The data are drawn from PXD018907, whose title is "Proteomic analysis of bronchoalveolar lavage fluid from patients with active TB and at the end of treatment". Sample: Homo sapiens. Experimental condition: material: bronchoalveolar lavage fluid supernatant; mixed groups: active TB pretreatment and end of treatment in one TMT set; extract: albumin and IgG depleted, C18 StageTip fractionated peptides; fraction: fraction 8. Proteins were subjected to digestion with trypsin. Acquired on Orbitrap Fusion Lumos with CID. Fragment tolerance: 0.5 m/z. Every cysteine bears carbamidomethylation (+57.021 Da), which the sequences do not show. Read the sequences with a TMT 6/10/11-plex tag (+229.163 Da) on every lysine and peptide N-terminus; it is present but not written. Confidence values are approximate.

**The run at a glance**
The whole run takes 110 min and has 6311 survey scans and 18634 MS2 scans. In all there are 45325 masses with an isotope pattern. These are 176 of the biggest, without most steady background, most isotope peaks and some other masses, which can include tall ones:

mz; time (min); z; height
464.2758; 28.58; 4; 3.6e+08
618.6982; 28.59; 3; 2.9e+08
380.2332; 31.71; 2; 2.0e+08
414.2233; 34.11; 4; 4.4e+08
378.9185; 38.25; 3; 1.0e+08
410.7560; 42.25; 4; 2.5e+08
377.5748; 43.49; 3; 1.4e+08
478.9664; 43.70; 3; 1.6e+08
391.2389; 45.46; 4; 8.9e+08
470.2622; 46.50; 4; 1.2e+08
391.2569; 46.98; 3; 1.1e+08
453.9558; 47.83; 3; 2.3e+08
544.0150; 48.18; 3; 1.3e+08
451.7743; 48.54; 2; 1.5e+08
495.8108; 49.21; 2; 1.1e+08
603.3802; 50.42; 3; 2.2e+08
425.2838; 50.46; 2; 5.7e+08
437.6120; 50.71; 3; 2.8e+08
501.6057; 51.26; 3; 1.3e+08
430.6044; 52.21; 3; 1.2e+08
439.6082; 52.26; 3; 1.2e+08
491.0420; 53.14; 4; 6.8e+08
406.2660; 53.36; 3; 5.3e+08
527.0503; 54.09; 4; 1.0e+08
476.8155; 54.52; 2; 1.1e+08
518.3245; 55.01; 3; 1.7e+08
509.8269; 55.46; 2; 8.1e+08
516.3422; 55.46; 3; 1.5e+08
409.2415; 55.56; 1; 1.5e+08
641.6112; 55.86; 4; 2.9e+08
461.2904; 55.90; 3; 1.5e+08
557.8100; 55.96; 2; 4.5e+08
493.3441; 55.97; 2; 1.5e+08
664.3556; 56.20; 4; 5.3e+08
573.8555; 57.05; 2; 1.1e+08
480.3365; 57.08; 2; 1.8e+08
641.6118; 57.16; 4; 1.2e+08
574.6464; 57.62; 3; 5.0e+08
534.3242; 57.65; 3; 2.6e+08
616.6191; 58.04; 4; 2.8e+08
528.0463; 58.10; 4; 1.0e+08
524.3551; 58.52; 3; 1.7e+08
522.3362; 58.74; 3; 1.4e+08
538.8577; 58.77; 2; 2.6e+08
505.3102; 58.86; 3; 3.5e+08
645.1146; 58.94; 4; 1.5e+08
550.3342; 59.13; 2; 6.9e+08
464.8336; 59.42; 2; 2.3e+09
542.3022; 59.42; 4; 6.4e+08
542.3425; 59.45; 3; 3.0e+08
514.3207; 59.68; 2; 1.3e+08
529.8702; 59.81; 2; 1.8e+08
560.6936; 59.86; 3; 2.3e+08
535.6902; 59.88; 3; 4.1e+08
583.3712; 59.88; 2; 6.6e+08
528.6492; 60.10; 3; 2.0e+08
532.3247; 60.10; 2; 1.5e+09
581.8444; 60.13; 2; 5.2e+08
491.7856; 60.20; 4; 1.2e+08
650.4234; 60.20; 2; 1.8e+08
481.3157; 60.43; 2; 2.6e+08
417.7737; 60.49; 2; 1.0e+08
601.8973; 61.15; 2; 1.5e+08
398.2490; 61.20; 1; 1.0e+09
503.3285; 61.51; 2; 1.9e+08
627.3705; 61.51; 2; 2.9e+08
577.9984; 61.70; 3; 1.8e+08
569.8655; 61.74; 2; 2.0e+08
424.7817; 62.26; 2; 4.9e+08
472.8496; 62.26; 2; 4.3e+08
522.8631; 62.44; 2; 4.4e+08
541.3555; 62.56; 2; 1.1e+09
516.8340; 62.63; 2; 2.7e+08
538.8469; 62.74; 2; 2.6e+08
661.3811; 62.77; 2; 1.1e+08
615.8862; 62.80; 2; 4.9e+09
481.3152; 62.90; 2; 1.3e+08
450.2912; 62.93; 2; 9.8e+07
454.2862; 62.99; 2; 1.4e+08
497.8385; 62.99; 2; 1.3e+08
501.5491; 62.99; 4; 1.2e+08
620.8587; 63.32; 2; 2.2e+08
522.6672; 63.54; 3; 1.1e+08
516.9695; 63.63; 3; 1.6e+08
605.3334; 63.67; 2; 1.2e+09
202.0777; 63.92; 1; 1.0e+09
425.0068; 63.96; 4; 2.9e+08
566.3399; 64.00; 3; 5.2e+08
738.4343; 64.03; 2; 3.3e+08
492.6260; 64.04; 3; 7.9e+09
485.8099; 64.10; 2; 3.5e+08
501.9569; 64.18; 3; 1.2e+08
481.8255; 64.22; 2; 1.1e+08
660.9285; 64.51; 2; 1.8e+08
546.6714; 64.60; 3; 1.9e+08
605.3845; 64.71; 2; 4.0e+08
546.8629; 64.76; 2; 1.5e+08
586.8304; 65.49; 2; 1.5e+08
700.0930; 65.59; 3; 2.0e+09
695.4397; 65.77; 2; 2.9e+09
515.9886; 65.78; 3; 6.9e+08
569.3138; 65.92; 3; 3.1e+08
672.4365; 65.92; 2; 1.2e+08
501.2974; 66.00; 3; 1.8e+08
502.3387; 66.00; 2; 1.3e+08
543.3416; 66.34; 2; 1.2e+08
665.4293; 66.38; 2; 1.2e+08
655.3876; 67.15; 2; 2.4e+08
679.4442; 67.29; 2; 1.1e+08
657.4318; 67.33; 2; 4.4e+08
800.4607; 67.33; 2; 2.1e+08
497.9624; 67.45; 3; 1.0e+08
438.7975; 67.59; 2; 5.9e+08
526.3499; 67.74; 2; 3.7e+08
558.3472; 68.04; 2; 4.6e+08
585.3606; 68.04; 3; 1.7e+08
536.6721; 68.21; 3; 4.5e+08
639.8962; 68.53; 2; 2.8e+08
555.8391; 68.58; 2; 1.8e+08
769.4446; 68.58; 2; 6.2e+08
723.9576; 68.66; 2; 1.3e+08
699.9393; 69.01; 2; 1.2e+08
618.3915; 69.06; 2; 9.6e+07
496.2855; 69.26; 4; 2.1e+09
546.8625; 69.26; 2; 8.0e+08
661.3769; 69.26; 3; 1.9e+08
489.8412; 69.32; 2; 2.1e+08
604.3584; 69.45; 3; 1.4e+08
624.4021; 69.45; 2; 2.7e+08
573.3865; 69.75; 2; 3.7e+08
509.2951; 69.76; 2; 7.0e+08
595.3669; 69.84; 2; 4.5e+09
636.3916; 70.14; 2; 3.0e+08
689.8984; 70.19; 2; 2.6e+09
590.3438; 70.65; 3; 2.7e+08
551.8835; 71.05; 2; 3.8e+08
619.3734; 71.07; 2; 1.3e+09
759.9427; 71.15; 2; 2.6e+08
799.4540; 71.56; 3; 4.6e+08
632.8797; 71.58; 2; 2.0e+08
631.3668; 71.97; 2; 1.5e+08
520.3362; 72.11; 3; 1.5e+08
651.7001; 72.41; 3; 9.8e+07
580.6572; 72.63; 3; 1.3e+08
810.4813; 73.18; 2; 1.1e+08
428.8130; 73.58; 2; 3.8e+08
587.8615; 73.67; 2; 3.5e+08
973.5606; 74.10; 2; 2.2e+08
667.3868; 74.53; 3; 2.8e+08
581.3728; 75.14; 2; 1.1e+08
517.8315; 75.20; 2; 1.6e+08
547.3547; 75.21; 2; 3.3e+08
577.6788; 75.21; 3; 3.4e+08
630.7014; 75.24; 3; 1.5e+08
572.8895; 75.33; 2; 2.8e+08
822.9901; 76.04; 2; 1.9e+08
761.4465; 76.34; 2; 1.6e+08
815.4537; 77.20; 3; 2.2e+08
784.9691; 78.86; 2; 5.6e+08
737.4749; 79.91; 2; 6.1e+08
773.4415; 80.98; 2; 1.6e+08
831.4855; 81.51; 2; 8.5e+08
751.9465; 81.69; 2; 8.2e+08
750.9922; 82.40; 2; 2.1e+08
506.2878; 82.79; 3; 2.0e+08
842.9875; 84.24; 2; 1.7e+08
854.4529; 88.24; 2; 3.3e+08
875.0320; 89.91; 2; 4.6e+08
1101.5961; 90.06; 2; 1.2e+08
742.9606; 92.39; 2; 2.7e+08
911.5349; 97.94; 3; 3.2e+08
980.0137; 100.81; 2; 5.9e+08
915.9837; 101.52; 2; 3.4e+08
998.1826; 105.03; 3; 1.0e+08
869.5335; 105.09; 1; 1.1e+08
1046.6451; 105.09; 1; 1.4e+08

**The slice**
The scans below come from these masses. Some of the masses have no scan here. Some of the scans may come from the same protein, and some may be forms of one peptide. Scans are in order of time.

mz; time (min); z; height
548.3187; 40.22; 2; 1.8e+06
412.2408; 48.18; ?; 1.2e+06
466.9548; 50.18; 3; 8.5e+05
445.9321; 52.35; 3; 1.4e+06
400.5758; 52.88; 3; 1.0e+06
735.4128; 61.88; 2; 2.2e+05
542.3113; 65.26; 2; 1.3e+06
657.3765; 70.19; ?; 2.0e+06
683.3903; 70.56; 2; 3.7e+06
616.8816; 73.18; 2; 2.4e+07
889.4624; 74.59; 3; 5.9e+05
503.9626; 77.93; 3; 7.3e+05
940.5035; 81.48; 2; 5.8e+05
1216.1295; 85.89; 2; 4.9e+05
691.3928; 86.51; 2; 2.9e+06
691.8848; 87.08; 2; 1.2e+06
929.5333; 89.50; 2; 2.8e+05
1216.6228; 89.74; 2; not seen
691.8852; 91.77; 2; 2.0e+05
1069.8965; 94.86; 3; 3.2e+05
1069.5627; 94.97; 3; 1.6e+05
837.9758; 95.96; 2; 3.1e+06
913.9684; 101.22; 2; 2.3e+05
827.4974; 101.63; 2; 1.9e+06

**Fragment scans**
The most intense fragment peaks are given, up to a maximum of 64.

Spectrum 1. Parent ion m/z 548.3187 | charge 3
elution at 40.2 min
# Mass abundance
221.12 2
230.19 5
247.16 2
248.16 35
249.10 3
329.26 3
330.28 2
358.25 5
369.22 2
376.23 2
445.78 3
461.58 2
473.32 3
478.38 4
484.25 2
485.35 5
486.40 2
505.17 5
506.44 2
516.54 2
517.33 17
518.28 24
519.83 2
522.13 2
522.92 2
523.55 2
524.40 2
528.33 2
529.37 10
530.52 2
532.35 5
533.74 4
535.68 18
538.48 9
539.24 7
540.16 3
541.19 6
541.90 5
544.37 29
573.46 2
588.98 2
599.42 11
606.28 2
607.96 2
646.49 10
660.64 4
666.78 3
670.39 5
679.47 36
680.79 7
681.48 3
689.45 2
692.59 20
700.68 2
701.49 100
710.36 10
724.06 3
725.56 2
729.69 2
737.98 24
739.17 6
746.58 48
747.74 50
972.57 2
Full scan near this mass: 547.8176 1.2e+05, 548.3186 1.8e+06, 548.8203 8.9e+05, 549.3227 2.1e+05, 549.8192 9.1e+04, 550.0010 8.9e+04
Peak annotations: none made
Top hit: none found

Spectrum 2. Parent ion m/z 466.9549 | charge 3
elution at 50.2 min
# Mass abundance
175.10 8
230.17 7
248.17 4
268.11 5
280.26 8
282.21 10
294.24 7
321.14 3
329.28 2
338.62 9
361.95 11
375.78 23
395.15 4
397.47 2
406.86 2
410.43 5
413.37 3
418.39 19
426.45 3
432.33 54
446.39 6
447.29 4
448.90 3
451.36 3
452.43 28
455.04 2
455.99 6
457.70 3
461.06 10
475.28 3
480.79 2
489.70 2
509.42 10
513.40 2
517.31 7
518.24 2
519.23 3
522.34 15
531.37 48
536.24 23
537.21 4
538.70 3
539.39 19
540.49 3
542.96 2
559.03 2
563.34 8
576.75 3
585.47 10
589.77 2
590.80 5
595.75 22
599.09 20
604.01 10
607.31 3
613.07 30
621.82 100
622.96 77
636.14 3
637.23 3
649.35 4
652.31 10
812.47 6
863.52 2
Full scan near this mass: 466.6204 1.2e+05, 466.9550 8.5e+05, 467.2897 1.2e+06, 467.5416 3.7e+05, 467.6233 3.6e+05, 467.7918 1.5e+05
Peak annotations: b3(2+) 432.33, b5(2+) 531.37, b6(2+) 613.07, b2(2+) 375.78, y4 536.24, b5-H2O(2+) 522.34, b6-H2O(2+) 604.01, parent-H2O(3+) 461.06, y1 175.10, y6 812.47, y5 649.35, y4 iso1 537.21, b4(2+) 480.79, y6(2+) 406.86, b3 863.52
Top hit: KYLPTYR (prob. 0.99)

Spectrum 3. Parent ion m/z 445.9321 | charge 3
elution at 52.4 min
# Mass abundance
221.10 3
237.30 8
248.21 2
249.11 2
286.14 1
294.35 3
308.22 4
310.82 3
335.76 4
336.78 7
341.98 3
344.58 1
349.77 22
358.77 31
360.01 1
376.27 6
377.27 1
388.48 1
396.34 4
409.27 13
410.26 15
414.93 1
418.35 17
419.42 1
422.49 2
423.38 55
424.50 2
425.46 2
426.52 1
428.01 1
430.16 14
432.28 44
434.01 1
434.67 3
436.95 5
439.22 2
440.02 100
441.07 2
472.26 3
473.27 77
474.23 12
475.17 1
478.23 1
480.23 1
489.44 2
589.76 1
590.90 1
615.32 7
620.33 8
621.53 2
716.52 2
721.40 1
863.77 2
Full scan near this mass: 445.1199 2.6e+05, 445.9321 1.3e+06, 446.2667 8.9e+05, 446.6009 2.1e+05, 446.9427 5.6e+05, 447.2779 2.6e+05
Peak annotations: parent-H2O(3+) 440.02, y2 473.27, b5-H2O(2+) 423.38, b5(2+) 432.28, b4(2+) 358.77, b4-H2O(2+) 349.77, y5(2+) 430.16, y2 iso1 474.23, y2(2+) 237.30, y3 620.33, b3 615.32, y1 376.27, b3(2+) 308.22, y3(2+) 310.82, b4 716.52, y3 iso1 621.53
Top hit: FTHTFPK (prob. 0.99)

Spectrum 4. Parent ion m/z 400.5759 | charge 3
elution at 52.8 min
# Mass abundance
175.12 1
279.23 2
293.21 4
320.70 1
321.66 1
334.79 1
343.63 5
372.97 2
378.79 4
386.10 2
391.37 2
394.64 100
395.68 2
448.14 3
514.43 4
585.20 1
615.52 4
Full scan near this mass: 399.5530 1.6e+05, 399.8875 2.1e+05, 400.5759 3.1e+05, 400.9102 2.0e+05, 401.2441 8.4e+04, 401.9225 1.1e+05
Peak annotations: parent-H2O(3+) 394.64, b4(2+) 343.63, y5 615.52, b3(2+) 293.21, y4 514.43
Top hit: SMHTLLLR (prob. 0.98)

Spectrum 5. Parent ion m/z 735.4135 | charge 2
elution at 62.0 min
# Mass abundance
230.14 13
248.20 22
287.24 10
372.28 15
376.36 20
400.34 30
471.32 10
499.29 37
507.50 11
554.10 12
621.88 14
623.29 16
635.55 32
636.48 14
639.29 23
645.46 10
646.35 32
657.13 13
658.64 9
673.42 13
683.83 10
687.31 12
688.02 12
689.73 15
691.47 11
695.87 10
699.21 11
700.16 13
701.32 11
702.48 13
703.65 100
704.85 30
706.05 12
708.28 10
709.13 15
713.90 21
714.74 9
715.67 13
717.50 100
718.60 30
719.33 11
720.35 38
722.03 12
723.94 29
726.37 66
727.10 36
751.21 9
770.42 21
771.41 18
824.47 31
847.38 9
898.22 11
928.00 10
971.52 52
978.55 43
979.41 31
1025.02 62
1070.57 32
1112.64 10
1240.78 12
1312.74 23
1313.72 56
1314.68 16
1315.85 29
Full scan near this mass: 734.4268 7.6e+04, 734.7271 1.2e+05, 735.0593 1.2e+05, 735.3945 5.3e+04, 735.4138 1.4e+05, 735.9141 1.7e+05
Peak annotations: parent-H2O(2+) 726.37, y6 971.52, y4-NH3 720.35, b3 499.29, b4 646.35, y7 1070.57, y5 824.47, b2 400.34, y1 376.36, y3 623.29, a2 372.28, a3 471.32, b1 287.24, b6 847.38
Top hit: GLVFSNSCK (prob. 0.99)

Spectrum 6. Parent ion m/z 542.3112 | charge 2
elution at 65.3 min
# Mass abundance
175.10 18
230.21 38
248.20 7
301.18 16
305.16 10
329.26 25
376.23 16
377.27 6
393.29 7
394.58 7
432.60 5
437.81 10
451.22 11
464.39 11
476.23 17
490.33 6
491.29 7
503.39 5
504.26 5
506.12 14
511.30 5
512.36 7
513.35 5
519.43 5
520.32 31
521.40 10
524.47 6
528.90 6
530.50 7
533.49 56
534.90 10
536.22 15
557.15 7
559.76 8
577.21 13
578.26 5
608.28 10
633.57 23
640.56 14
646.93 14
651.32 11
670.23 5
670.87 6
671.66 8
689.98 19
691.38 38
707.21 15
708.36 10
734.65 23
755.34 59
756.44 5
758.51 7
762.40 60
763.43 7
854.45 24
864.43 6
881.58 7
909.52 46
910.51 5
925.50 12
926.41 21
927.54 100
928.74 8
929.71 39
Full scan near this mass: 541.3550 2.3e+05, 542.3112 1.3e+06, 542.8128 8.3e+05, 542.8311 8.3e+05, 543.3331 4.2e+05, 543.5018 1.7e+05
Peak annotations: b5 762.40, y6 755.34, parent-H2O(2+) 533.49, b6 909.52, b4 691.38, b1 329.26, y1 175.10, b2 476.23, y3-NH3 376.23, a1 301.18, b3 577.21, y5 608.28, y3 393.29, a6 881.58, b5 iso1 763.43, y3-NH3 iso1 377.27, y6 iso1 756.44, b6 iso1 910.51, b3 iso1 578.26
Top hit: VFTNAFR (prob. 0.99)

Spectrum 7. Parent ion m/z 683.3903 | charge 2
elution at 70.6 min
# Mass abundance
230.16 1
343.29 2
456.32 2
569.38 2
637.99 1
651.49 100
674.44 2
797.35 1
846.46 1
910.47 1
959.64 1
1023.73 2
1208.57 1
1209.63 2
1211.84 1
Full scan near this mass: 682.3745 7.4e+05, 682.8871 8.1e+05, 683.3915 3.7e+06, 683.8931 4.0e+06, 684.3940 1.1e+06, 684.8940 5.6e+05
Peak annotations: parent-H2O(2+) 674.44, b3 569.38, b2 456.32, b1 343.29
Top hit: LILGM[Oxidation]PTYGR (prob. 0.90)

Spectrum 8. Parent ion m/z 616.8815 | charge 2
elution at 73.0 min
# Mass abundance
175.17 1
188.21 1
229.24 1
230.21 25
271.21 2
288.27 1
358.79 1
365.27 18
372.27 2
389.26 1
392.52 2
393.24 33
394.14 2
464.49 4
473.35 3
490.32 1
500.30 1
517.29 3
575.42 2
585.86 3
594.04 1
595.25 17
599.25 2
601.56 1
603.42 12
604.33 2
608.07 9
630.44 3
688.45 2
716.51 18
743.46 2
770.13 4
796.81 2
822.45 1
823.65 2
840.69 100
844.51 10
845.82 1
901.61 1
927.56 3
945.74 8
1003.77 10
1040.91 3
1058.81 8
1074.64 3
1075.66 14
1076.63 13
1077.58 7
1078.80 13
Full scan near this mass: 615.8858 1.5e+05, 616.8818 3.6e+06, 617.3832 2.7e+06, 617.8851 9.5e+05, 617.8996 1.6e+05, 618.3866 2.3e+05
Peak annotations: y7 840.69, b1 393.24, b4 716.51, a1 365.27, b3 603.42, b5 844.51, parent-H2O(2+) 608.07, b6 945.74, b7 1058.81, b6-H2O 927.56, y5 630.44, y4 517.29, y7-NH3 823.65, b1 iso1 394.14, y6 743.46, a4 688.45, b3 iso1 604.33
Top hit: YPLIQTLR (prob. 0.99)

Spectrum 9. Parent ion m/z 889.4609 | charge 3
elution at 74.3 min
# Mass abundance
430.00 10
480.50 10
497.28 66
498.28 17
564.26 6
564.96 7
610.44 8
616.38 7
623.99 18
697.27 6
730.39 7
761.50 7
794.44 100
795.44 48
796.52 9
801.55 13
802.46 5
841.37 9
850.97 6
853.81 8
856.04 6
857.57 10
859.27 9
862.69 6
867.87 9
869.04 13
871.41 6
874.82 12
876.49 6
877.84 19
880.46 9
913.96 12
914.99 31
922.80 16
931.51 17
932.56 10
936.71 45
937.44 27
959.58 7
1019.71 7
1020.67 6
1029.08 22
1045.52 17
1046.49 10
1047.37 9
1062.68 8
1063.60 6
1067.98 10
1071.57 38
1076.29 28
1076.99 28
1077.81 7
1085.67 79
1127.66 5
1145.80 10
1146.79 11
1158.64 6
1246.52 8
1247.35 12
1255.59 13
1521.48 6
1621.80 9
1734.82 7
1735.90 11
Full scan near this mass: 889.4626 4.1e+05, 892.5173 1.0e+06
Peak annotations: y7 794.44, y4 497.28, y7 iso1 795.44, b15(2+) 936.71, b18-H2O(2+) 1076.29, b10(2+) 623.99, y8 931.51, y9 1045.52, y4 iso1 498.28, b5 or y14-H2O(2+) 801.55, b7(2+) 480.50, y8 iso1 932.56, b14(2+) 867.87, b6-NH3 841.37, b10 or b21(2+) 1246.52, y15(2+) 853.81, y5 610.44, b17-H2O(2+) 1019.71, b7 959.58, b14 1734.82, b4 730.39, b3 616.38, y6 697.27, y10 1158.64, b9-H2O 1127.66
Top hit: SLWNAGTSVTCTLNHPSLPPQR at M+1 (prob. 0.95)

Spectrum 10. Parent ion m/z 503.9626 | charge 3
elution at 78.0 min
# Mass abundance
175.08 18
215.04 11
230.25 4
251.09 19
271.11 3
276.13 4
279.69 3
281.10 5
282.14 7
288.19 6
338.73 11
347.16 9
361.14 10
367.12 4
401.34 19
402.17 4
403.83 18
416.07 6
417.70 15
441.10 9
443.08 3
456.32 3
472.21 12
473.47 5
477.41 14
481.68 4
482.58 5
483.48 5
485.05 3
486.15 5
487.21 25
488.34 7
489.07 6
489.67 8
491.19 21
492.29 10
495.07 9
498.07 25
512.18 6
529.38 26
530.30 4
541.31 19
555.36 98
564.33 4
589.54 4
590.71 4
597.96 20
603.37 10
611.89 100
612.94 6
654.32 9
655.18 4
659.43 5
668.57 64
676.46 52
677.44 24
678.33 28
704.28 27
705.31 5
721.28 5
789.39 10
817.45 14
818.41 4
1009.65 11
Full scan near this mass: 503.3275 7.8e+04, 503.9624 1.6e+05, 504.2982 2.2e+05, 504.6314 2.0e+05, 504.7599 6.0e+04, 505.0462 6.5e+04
Peak annotations: b8(2+) 611.89, b7(2+) 555.36, b9(2+) 668.57, y5 676.46, y4 529.38, parent-H2O(3+) 498.07, y5 iso1 677.44, b6(2+) 491.19, b2(2+) 251.09, b3-NH3 541.31, y3 401.34, y1 175.08, b5(2+) 417.70, b5-NH3 817.45, y8 1009.65, y5(2+) 338.73, y6 789.39, b4(2+) 361.14, y2 288.19, b4 721.28, b5-NH3 iso1 818.41, y3 iso1 402.17, b3(2+) 279.69
Top hit: RDGYLFQLLR (prob. 0.99)

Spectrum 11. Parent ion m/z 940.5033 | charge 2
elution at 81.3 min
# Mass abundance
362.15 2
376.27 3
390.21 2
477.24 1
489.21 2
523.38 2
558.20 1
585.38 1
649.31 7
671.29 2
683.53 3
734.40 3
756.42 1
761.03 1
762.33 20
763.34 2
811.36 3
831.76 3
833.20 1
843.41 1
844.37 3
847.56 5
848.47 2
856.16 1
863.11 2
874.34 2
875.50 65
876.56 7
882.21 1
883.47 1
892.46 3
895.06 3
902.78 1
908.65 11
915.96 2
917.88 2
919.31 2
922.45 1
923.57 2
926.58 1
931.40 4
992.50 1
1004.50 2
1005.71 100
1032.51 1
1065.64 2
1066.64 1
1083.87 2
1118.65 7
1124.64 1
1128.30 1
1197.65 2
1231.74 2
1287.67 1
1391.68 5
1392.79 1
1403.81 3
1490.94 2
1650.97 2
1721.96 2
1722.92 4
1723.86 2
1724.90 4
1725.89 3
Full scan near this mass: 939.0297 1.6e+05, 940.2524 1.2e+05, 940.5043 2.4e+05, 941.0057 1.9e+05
Peak annotations: y6 1005.71, b5 875.50, b4 762.33, y5 908.65, y7 1118.65, b3 649.31, b5 iso1 876.56, y9 1391.68, a5 847.56, y4 811.36, y3 683.53, a4 734.40, y1 376.27, y8 1231.74, b1 390.21, b2 489.21, y2 523.38, b8 1197.65, b4 iso1 763.34, y9 iso1 1392.79
Top hit: CVCLLPPQCFK (prob. 0.99)

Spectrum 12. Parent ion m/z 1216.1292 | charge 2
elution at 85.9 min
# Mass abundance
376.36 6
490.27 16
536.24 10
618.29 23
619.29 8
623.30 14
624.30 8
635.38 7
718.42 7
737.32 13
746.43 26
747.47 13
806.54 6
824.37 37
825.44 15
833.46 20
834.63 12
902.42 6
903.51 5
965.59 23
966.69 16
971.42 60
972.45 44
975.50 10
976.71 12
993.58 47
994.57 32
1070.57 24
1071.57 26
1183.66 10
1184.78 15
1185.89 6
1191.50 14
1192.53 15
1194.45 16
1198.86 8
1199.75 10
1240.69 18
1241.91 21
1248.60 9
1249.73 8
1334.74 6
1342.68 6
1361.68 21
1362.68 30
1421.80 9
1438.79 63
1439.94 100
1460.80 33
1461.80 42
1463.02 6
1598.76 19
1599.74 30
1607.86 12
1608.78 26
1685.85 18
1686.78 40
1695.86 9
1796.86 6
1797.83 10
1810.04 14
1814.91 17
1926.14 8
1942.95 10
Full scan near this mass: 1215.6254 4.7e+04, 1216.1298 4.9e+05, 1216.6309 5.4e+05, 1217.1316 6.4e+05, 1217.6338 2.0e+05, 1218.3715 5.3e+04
Against scan 5, the neutral mass is about 961.43 Da heavier. Recurring here: scan 5's y1, y3, y5, y6 and y7. Shifted by that mass: that scan's b1 to 1248.60 (b9 here), b2 to 1361.68 (b10 here), b3 to 1460.80 (b11 here), b4 to 1607.86 (b12 here).
Peak annotations: y11 1438.79, y6 971.42, b6 993.58, y6 iso1 972.45, y5 824.37, b11 1460.80, b6 iso1 994.57, b4 746.43, y7 1070.57, a6 965.59, b3 618.29, b10 1361.68, b5 833.46, y12 1598.76, y13 1685.85, y9 1240.69, b2 490.27, y5 iso1 825.44, b8 1191.50, y3 623.30, y4 737.32, b4 iso1 747.47, b5 iso1 834.63, b12 1607.86, b6-H2O 975.50, y8 1183.66, y2 536.24, y11-NH3 1421.80, b9 1248.60, b3 iso1 619.29, b9 iso1 1249.73, a4 718.42, y5-H2O 806.54, y1 376.36, y14-NH3 1796.86
Top hit: LFQQSCPTGLVFSNSCK (prob. 0.99)

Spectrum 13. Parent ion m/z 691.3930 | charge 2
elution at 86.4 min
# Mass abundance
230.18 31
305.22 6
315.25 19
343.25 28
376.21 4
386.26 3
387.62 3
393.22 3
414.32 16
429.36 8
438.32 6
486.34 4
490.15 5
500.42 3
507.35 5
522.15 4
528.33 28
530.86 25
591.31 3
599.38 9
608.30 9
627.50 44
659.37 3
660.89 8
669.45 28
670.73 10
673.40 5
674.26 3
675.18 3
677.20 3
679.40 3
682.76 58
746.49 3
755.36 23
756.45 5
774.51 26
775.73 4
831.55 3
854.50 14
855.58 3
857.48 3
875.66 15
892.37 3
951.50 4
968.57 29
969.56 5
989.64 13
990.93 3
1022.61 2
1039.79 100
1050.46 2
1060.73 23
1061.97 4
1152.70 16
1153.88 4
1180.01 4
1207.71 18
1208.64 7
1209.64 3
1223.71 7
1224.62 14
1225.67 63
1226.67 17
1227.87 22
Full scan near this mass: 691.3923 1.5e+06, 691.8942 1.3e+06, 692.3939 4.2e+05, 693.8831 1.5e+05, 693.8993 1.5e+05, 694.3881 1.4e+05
Against scan 6, the neutral mass is about 298.16 Da heavier. The peaks in common include that scan's y3, y5 and y6. Shifted by that mass: scan 6's b1 to 627.50 (b4 here), b2 to 774.51 (b5 here), b3 to 875.66 (b6 here), b4 to 989.64 (b7 here), b5 to 1060.73 (b8 here).
Peak annotations: y9 1039.79, parent-H2O(2+) 682.76, b4 627.50, y8 968.57, b3 528.33, b1 343.25, b5 774.51, y6 755.36, b8 1060.73, a1 315.25, b9 1207.71, b2 414.32, b6 875.66, y7 854.50, b7 989.64, y5 608.30, a4 599.38, b9 iso1 1208.64, y2-NH3 305.22, y4 507.35, y8 iso1 969.56, y3-NH3 376.21, y8-NH3 951.50, y3 393.22, y7 iso1 855.58, y5-NH3 591.31, a3 500.42, b6-H2O 857.48, a2 386.26, a5 746.49, y9-NH3 1022.61
Top hit: IANVFTNAFR (prob. 0.99)

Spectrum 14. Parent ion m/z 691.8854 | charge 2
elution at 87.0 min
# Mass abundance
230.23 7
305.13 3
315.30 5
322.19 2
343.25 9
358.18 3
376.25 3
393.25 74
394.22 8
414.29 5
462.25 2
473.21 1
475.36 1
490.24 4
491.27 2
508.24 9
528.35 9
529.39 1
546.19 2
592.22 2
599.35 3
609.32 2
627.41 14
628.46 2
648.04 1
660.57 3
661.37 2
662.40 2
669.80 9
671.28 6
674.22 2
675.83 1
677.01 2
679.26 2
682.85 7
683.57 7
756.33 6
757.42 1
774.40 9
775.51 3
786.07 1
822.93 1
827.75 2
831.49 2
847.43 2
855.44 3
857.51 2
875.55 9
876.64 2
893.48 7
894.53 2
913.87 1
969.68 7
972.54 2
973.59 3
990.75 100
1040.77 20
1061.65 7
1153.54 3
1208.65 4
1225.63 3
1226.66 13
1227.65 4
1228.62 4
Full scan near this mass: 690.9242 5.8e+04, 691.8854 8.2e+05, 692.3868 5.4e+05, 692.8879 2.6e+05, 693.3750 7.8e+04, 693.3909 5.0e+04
Compared with scan 13, the neutral mass is about 0.98 Da heavier. Recurring here: scan 13's b1, b2, b3, b4, b5, b6 and y3.
Peak annotations: b7 990.75, y3 393.25, b4 627.41, y4 508.24, b3 528.35, b6 875.55, b5 774.40, b1 343.25, y3 iso1 394.22, parent-H2O(2+) 682.85, b8 1061.65, y6 756.33, b2 414.29, a1 315.30, b9 1208.65, y4-H2O 490.24, y3-NH3 376.25, b5 iso1 775.51, y7 855.44, a4 599.35, b7-NH3 973.59, b6-H2O 857.51, b7-H2O 972.54, b6 iso1 876.64, b4 iso1 628.46, y2 322.19, b3 iso1 529.39
Top hit: IANVFTN[Deamidated]AFR (prob. 0.99)

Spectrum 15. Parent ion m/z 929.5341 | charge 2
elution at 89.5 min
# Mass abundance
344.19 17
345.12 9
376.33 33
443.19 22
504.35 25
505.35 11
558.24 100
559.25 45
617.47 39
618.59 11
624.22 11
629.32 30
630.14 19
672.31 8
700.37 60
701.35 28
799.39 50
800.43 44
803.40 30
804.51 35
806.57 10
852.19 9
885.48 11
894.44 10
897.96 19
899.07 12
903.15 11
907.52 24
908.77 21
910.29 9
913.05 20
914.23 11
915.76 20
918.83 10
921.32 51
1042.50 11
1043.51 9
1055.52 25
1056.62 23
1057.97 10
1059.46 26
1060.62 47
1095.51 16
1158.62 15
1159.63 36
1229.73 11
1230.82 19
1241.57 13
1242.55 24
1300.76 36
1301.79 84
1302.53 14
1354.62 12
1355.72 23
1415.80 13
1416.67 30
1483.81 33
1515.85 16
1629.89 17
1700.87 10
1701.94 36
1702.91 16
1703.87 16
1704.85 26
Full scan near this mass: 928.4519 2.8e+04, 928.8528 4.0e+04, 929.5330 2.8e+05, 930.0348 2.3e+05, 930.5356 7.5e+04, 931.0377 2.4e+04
Peak annotations: b3 558.24, b5 700.37, parent-NH3(2+) 921.32, b6 799.39, b3 iso1 559.25, y3 617.47, y9 1300.76, y1 376.33, y4 803.40, b4 629.32, b5 iso1 701.35, y6 1059.46, y2 504.35, b8 1055.52, b2 443.19, b1 344.19, y7 1158.62, y10 1415.80, b9 1241.57, b10 1354.62, y8 1229.73, y2 iso1 505.35, y3 iso1 618.59, a5 672.31
Top hit: NVDAAVQQWLQK (prob. 0.99)

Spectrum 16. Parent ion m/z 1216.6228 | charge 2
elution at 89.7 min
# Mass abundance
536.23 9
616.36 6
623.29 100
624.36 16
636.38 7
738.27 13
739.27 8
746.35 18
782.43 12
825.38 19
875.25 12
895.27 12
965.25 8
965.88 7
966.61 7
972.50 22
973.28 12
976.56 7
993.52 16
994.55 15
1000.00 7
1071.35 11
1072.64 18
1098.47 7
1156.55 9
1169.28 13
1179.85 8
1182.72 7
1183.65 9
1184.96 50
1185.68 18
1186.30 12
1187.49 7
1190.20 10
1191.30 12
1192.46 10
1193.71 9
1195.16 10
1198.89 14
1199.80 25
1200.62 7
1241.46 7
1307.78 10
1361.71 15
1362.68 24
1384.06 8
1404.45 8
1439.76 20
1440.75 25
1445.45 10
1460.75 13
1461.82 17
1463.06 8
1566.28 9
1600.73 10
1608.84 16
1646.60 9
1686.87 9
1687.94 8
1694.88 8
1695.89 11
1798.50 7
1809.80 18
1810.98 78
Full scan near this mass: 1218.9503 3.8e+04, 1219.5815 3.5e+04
Against scan 12, this peptide measures about 0.99 Da heavier. Recurring here: scan 12's b4, b6, b10, b11, y2 and y3.
Peak annotations: y3 623.29, y6 972.50, y11 1439.76, y5 825.38, b4 746.35, b7-H2O 1072.64, b14 1809.80, b6 993.52, y3 iso1 624.36, b10 1361.71, y4 738.27, b11 1460.75, y13 1686.87, y2 536.23, y13 iso1 1687.94, y4 iso1 739.27, b13 1694.88, b6-NH3 976.56
Top hit: LFQQSCPTGLVFSN[Deamidated]SCK (prob. 0.99)

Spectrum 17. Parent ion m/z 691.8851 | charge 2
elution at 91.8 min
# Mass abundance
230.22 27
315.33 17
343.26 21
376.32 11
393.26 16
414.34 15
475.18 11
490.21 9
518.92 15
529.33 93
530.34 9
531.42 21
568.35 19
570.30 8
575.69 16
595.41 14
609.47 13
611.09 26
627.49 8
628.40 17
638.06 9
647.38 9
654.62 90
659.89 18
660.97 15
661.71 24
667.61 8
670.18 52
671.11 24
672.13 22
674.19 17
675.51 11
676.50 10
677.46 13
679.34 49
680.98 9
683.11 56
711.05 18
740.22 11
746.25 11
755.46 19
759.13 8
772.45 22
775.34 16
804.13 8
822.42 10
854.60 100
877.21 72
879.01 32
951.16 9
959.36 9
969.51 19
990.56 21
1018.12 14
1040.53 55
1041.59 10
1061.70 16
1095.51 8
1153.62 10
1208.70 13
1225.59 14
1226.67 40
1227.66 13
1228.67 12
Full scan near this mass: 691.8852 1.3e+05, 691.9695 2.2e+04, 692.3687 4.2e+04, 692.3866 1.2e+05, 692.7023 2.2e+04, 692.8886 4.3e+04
The same precursor as scan 14, but 5 min later. A modification may sit on another residue here, which would move the fragments between the two sites. The peaks in common include that scan's b1, b2, b7, b8, b9 and y3.
Peak annotations: y7 854.60, b3 529.33, parent-H2O(2+) 683.11, y9 1040.53, b7 990.56, b1 343.26, y8 969.51, y6 755.46, b4 628.40, a1 315.33, b5 775.34, b8 1061.70, y3 393.26, b2 414.34, b9 1208.70, y9 iso1 1041.59, y4-NH3 490.21, b3 iso1 530.34
Top hit: IAN[Deamidated]VFTNAFR (prob. 0.99)

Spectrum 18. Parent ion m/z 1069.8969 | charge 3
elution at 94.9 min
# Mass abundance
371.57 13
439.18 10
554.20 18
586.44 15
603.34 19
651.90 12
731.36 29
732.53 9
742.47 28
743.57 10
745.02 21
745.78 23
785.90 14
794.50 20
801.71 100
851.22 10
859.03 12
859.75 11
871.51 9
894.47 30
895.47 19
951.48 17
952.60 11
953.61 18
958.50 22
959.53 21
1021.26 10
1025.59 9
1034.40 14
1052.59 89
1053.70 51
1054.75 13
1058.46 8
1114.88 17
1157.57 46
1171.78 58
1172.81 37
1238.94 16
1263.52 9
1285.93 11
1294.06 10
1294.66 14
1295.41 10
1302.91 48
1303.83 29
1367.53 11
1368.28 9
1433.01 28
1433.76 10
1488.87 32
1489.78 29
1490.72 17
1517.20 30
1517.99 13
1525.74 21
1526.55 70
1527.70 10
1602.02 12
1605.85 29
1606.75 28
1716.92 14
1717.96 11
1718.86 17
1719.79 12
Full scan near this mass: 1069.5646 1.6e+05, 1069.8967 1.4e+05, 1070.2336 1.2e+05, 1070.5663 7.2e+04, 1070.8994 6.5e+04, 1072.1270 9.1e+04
Peak annotations: y12(2+) 801.71, b7 1052.59, y9 1171.78, b7 iso1 1053.70, y21(2+) or y10 1302.91, y19(2+) 1157.57, y9 iso1 1172.81, y11 1488.87, b5 894.47, b23(2+) 1517.20, b12 1605.85, b4 731.36, y11 iso1 1489.78, y4 742.47, y23(2+) 1433.01, b12 iso1 1606.75, y6 958.50, y11(2+) 745.02, b12-H2O(2+) 794.50, b5 iso1 895.47, b3 603.34, b6 951.48, b13 1718.86, y20(2+) 1238.94, y9(2+) 586.44, y13 1716.92, y12 1602.02, y10(2+) 651.90, b13 iso1 1719.79, y13(2+) 859.03, y13 iso1 1717.96, b6 iso1 952.60, y22(2+) 1367.53, y4 iso1 743.57, b13-H2O(2+) 851.22, y5 871.51, b9 1263.52, b4 iso1 732.53
Top hit: LMEQYGTPNNIDIWMGGVSEPLKR at M+1 (prob. 0.99)

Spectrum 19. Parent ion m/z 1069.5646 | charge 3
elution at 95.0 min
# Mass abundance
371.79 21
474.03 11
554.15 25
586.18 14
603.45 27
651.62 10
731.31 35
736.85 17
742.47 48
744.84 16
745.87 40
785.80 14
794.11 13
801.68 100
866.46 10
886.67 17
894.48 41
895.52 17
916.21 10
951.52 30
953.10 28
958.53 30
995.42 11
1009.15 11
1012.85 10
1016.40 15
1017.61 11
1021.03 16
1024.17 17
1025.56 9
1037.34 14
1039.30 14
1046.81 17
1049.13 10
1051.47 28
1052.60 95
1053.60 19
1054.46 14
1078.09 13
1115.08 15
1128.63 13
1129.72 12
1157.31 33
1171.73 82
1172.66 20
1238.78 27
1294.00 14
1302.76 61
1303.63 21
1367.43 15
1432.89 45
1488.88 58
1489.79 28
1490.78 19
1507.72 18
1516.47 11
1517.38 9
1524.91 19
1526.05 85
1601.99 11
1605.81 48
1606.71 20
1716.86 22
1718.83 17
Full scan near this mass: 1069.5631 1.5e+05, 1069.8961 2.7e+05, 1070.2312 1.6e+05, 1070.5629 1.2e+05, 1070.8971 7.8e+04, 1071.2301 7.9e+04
Peak annotations: y12(2+) 801.68, b7 1052.60, y9 1171.73, y10 1302.76, y11 1488.88, y4 742.47, b12 1605.81, y23(2+) 1432.89, b5 894.48, b11(2+) 745.87, b4 731.31, y19(2+) 1157.31, y6 958.53, b6 951.52, y11 iso1 1489.79, b14(2+) 953.10, y20(2+) 1238.78, b3 603.45, y13 1716.86, y10 iso1 1303.63, y4(2+) 371.79, b12 iso1 1606.71, y9 iso1 1172.66, b7 iso1 1053.60, b13 1718.83, b5 iso1 895.52, y22(2+) 1367.43, y18(2+) 1128.63, y17(2+) 1078.09, y12 1601.99, a5 866.46
Top hit: LMEQYGTPNNIDIWMGGVSEPLKR (prob. 0.99)

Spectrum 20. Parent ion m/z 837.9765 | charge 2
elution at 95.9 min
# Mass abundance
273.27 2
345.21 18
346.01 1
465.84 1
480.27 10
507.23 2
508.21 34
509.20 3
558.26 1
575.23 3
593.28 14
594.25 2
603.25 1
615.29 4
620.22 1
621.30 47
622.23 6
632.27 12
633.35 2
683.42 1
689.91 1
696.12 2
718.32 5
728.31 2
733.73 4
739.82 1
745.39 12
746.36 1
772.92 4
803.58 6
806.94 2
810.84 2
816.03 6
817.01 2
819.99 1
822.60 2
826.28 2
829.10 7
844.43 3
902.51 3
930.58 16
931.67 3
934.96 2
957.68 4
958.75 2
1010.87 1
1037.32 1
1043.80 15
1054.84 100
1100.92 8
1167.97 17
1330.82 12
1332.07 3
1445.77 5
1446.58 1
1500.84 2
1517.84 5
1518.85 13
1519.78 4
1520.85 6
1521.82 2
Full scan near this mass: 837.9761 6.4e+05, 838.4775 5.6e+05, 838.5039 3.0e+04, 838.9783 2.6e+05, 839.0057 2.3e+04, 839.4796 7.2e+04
Peak annotations: y10 1054.84, b3 621.30, b2 508.21, b1 345.21, y11 1167.97, b6 930.58, b7 1043.80, a3 593.28, y12 1330.82, y6 632.27, y7 745.39, a2 480.27, b8 1100.92, parent-H2O(2+) 829.10, a5 803.58, b3 iso1 622.23, b4 718.32, y9 957.68, y6-NH3 615.29, b2 iso1 509.20, y5 575.23, y8 844.43, a6 902.51, b6 iso1 931.67, y9 iso1 958.75, b12 1500.84, y7-NH3 728.31, y6 iso1 633.35, y7 iso1 746.36
Top hit: DYLPLVLGPTAMR (prob. 0.99)

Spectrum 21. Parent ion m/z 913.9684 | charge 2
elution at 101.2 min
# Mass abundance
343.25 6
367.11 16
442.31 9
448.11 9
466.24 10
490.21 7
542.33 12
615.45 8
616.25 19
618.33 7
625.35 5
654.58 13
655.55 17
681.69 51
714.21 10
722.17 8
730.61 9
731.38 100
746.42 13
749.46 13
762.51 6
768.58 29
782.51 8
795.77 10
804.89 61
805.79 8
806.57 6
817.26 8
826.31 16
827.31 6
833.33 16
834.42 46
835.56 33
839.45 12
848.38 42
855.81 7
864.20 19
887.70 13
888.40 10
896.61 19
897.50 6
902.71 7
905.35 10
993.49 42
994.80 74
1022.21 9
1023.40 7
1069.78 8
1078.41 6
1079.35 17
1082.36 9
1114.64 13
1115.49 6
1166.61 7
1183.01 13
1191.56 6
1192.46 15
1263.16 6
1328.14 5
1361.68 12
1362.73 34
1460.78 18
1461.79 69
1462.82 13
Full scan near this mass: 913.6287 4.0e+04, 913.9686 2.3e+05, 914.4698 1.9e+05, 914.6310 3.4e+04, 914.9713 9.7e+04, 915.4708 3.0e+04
Compared with scan 12, the neutral mass is about 604.32 Da lighter. Shared peaks include that scan's b2, b4, b5, b6, b10 and b11. Shifted by that mass: scan 12's y6 to 367.11 (y3 here), y7 to 466.24 (y4 here), y11 to 834.42 (y8 here).
Peak annotations: y8 834.42, b6 993.49, b11 1460.78, b5 833.33, y3 367.11, y11-NH3 1192.46, b4 746.42, b10 1361.68, y4 466.24, y4-H2O 448.11, b2 490.21, b1 343.25
Top hit: LFQQSCPTGLVFSN (prob. 0.99)

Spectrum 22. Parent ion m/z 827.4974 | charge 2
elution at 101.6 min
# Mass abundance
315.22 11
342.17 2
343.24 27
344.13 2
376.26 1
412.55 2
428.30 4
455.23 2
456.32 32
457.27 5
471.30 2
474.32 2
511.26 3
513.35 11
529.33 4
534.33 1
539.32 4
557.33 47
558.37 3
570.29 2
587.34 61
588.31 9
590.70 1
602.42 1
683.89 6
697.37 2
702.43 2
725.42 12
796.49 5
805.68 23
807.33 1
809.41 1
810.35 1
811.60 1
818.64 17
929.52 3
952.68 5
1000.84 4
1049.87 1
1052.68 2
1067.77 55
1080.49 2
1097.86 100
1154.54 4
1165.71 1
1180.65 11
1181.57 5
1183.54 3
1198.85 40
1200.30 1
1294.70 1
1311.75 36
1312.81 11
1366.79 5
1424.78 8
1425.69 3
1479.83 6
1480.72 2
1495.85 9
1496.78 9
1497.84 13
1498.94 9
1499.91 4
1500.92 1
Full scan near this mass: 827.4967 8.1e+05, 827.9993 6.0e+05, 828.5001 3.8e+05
Peak annotations: y4 587.34, b8 1067.77, b3 557.33, y10 1198.85, y11 1311.75, b2 456.32, b1 343.24, parent-H2O(2+) 818.64, b5 725.42, y11 iso1 1312.81, a1 315.22, b9 or y10-H2O 1180.65, y4 iso1 588.31, b11 1479.83, a6 796.49, b10 1366.79, b7 952.68, a2 428.30, a3 529.33, b3-H2O 539.32, b3 iso1 558.37, y7 929.52, y3 474.32, y5 702.43, b11 iso1 1480.72
Top hit: LLTPAVQDLWLR (prob. 0.99)

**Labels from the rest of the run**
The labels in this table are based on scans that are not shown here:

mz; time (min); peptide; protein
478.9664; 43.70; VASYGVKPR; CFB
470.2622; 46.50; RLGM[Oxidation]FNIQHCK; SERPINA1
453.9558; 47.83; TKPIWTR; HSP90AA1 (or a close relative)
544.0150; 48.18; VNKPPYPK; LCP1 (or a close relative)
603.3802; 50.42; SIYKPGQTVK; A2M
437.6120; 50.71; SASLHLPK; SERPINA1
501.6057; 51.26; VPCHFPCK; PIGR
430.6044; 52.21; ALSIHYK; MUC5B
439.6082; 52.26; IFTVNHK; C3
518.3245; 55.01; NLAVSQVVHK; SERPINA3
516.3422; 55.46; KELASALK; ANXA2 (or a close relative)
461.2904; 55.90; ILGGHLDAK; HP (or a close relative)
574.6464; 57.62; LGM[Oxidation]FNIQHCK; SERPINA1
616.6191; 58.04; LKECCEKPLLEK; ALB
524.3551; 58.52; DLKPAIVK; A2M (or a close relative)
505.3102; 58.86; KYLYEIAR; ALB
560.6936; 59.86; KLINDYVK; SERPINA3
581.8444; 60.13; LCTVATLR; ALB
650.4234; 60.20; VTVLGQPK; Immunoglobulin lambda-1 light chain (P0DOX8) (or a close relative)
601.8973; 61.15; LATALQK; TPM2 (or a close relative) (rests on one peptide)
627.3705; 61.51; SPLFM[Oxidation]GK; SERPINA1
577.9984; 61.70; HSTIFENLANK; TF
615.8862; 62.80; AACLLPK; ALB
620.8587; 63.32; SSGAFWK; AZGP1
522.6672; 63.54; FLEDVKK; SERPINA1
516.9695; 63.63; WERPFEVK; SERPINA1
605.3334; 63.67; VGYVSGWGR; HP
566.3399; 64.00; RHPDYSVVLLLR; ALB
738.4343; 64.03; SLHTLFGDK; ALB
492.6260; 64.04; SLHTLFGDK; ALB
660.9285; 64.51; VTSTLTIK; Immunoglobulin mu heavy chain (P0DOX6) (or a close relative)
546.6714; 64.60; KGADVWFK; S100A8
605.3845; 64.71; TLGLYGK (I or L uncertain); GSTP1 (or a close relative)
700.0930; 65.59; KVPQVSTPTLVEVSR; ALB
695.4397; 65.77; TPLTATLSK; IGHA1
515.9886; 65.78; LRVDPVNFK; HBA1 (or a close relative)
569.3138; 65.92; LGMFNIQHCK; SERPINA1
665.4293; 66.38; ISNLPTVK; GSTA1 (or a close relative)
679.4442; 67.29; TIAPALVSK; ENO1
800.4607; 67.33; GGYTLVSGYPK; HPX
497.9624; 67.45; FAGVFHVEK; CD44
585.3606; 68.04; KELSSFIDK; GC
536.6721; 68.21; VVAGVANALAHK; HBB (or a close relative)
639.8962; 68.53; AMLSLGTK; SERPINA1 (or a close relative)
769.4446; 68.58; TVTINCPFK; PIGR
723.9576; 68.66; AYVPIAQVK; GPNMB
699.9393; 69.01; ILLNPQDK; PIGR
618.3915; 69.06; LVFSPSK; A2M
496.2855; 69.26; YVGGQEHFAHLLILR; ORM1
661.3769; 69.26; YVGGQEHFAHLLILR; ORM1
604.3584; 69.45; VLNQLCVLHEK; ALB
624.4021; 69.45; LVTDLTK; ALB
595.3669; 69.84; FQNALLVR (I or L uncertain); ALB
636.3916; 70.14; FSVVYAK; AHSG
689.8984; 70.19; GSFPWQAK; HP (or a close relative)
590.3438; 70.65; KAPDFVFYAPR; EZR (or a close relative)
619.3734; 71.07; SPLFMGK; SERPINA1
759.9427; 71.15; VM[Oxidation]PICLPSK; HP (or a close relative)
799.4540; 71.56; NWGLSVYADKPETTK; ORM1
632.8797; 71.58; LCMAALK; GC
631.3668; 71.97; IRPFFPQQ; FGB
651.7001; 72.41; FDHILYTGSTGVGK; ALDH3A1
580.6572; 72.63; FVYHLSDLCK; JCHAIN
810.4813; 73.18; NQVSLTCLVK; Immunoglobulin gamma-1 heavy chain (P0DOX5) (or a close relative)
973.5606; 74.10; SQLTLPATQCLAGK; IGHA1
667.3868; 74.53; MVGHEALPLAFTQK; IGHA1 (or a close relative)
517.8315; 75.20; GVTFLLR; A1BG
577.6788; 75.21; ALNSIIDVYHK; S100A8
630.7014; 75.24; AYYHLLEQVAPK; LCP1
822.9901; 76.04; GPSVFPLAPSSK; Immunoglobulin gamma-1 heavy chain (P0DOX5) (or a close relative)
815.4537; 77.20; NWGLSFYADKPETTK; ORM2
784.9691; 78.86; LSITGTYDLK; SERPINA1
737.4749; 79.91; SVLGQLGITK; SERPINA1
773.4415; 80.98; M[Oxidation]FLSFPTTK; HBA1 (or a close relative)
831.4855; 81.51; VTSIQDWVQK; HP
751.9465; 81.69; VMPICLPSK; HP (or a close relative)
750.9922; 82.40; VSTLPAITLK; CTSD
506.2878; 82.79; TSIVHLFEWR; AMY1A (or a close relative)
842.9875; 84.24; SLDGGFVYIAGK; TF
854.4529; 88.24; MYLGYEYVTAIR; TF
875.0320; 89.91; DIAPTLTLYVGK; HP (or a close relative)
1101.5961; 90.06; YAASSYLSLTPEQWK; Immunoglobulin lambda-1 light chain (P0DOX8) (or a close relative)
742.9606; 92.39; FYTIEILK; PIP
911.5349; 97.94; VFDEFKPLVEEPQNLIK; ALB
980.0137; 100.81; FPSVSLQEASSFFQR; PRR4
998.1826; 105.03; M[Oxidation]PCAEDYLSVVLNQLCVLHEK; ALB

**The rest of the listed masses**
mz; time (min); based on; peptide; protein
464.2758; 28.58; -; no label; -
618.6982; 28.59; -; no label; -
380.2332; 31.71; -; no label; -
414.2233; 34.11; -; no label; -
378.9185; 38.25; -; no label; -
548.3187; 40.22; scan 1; no label; -
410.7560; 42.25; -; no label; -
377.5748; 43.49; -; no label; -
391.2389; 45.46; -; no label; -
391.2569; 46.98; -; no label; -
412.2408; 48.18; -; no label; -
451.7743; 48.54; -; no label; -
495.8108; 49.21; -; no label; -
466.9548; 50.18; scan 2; KYLPTYR; MPO
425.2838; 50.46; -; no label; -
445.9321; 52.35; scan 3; FTHTFPK; HRG
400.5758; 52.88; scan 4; SMHTLLLR; MPO
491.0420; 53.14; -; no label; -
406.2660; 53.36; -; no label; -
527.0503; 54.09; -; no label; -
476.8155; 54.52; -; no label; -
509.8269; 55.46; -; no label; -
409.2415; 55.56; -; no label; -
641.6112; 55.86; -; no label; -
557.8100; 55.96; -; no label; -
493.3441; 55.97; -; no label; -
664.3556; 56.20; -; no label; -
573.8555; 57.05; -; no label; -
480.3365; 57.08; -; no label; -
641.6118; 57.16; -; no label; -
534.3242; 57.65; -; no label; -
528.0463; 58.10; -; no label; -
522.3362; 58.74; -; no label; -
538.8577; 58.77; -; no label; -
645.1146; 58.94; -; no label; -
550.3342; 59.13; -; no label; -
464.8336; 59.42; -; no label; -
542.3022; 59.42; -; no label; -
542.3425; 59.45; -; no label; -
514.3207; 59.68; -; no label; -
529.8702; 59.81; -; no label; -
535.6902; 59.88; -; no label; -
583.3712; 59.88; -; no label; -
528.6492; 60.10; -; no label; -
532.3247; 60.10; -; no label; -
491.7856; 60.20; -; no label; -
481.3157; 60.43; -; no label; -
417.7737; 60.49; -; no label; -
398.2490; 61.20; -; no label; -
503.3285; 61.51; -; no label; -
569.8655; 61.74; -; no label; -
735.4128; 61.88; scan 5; GLVFSNSCK; CHIT1
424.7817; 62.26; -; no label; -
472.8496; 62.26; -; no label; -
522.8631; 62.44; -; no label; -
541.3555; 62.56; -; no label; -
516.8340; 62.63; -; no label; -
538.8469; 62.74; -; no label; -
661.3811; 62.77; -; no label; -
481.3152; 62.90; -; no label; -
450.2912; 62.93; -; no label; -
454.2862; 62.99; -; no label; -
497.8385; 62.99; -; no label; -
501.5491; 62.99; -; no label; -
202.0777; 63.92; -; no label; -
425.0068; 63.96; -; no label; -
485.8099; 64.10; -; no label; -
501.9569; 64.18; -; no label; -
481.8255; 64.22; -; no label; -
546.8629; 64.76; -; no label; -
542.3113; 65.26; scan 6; VFTNAFR; MPO
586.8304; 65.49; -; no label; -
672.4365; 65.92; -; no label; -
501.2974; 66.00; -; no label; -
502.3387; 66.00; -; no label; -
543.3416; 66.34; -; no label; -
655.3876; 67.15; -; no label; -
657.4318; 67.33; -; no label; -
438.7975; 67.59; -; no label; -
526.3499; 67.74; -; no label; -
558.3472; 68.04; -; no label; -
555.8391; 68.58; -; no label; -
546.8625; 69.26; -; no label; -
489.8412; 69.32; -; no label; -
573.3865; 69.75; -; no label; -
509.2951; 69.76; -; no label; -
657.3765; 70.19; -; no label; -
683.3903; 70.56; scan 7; LILGM[Oxidation]PTYGR; CHIT1
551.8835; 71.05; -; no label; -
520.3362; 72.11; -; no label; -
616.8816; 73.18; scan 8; YPLIQTLR; CHIT1
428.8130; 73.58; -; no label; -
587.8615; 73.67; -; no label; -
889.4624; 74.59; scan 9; SLWNAGTSVTCTLNHPSLPPQR at M+1; Immunoglobulin delta heavy chain (P0DOX3) (or a close relative)
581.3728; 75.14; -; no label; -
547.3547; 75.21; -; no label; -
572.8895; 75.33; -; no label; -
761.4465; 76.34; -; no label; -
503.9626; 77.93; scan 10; RDGYLFQLLR; HRG
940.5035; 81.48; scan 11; CVCLLPPQCFK; C6
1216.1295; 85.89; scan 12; LFQQSCPTGLVFSNSCK; CHIT1
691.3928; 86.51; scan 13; IANVFTNAFR; MPO
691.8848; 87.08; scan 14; IANVFTN[Deamidated]AFR; MPO
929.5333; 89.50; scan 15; NVDAAVQQWLQK; CHIT1
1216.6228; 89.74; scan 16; LFQQSCPTGLVFSN[Deamidated]SCK; CHIT1
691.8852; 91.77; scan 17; IAN[Deamidated]VFTNAFR; MPO
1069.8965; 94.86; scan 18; LMEQYGTPNNIDIWMGGVSEPLKR at M+1; MPO
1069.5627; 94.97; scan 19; LMEQYGTPNNIDIWMGGVSEPLKR; MPO
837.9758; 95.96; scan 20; DYLPLVLGPTAMR; MPO
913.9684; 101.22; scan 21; LFQQSCPTGLVFSN; CHIT1
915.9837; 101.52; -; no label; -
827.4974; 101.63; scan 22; LLTPAVQDLWLR; Immunoglobulin delta heavy chain (P0DOX3) (or a close relative)
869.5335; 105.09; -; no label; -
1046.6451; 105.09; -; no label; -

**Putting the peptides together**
- Scans 2, 4, 6, 13, 14, 17, 18, 19 and 20: 6 peptides of Myeloperoxidase (MPO, P05164). These scans cover residues 414-421, 461-480, 490-499 and 630-653 of its 745 residues.
- Scans 3 and 10: 2 peptides of Histidine-rich glycoprotein (HRG, P04196). These scans cover residues 43-52 and 519-525 of its 525 residues.
- Scans 5, 7, 8, 12, 15, 16 and 21: 6 peptides of Chitotriosidase-1 (CHIT1, Q13231). These scans cover residues 242-253, 260-269, 375-382 and 445-461 of its 466 residues.
- Scans 9 and 22: 2 peptides of Immunoglobulin delta heavy chain (P0DOX3). These scans cover residues 301-312 and 368-389 of its 512 residues. Each could also come from a close relative.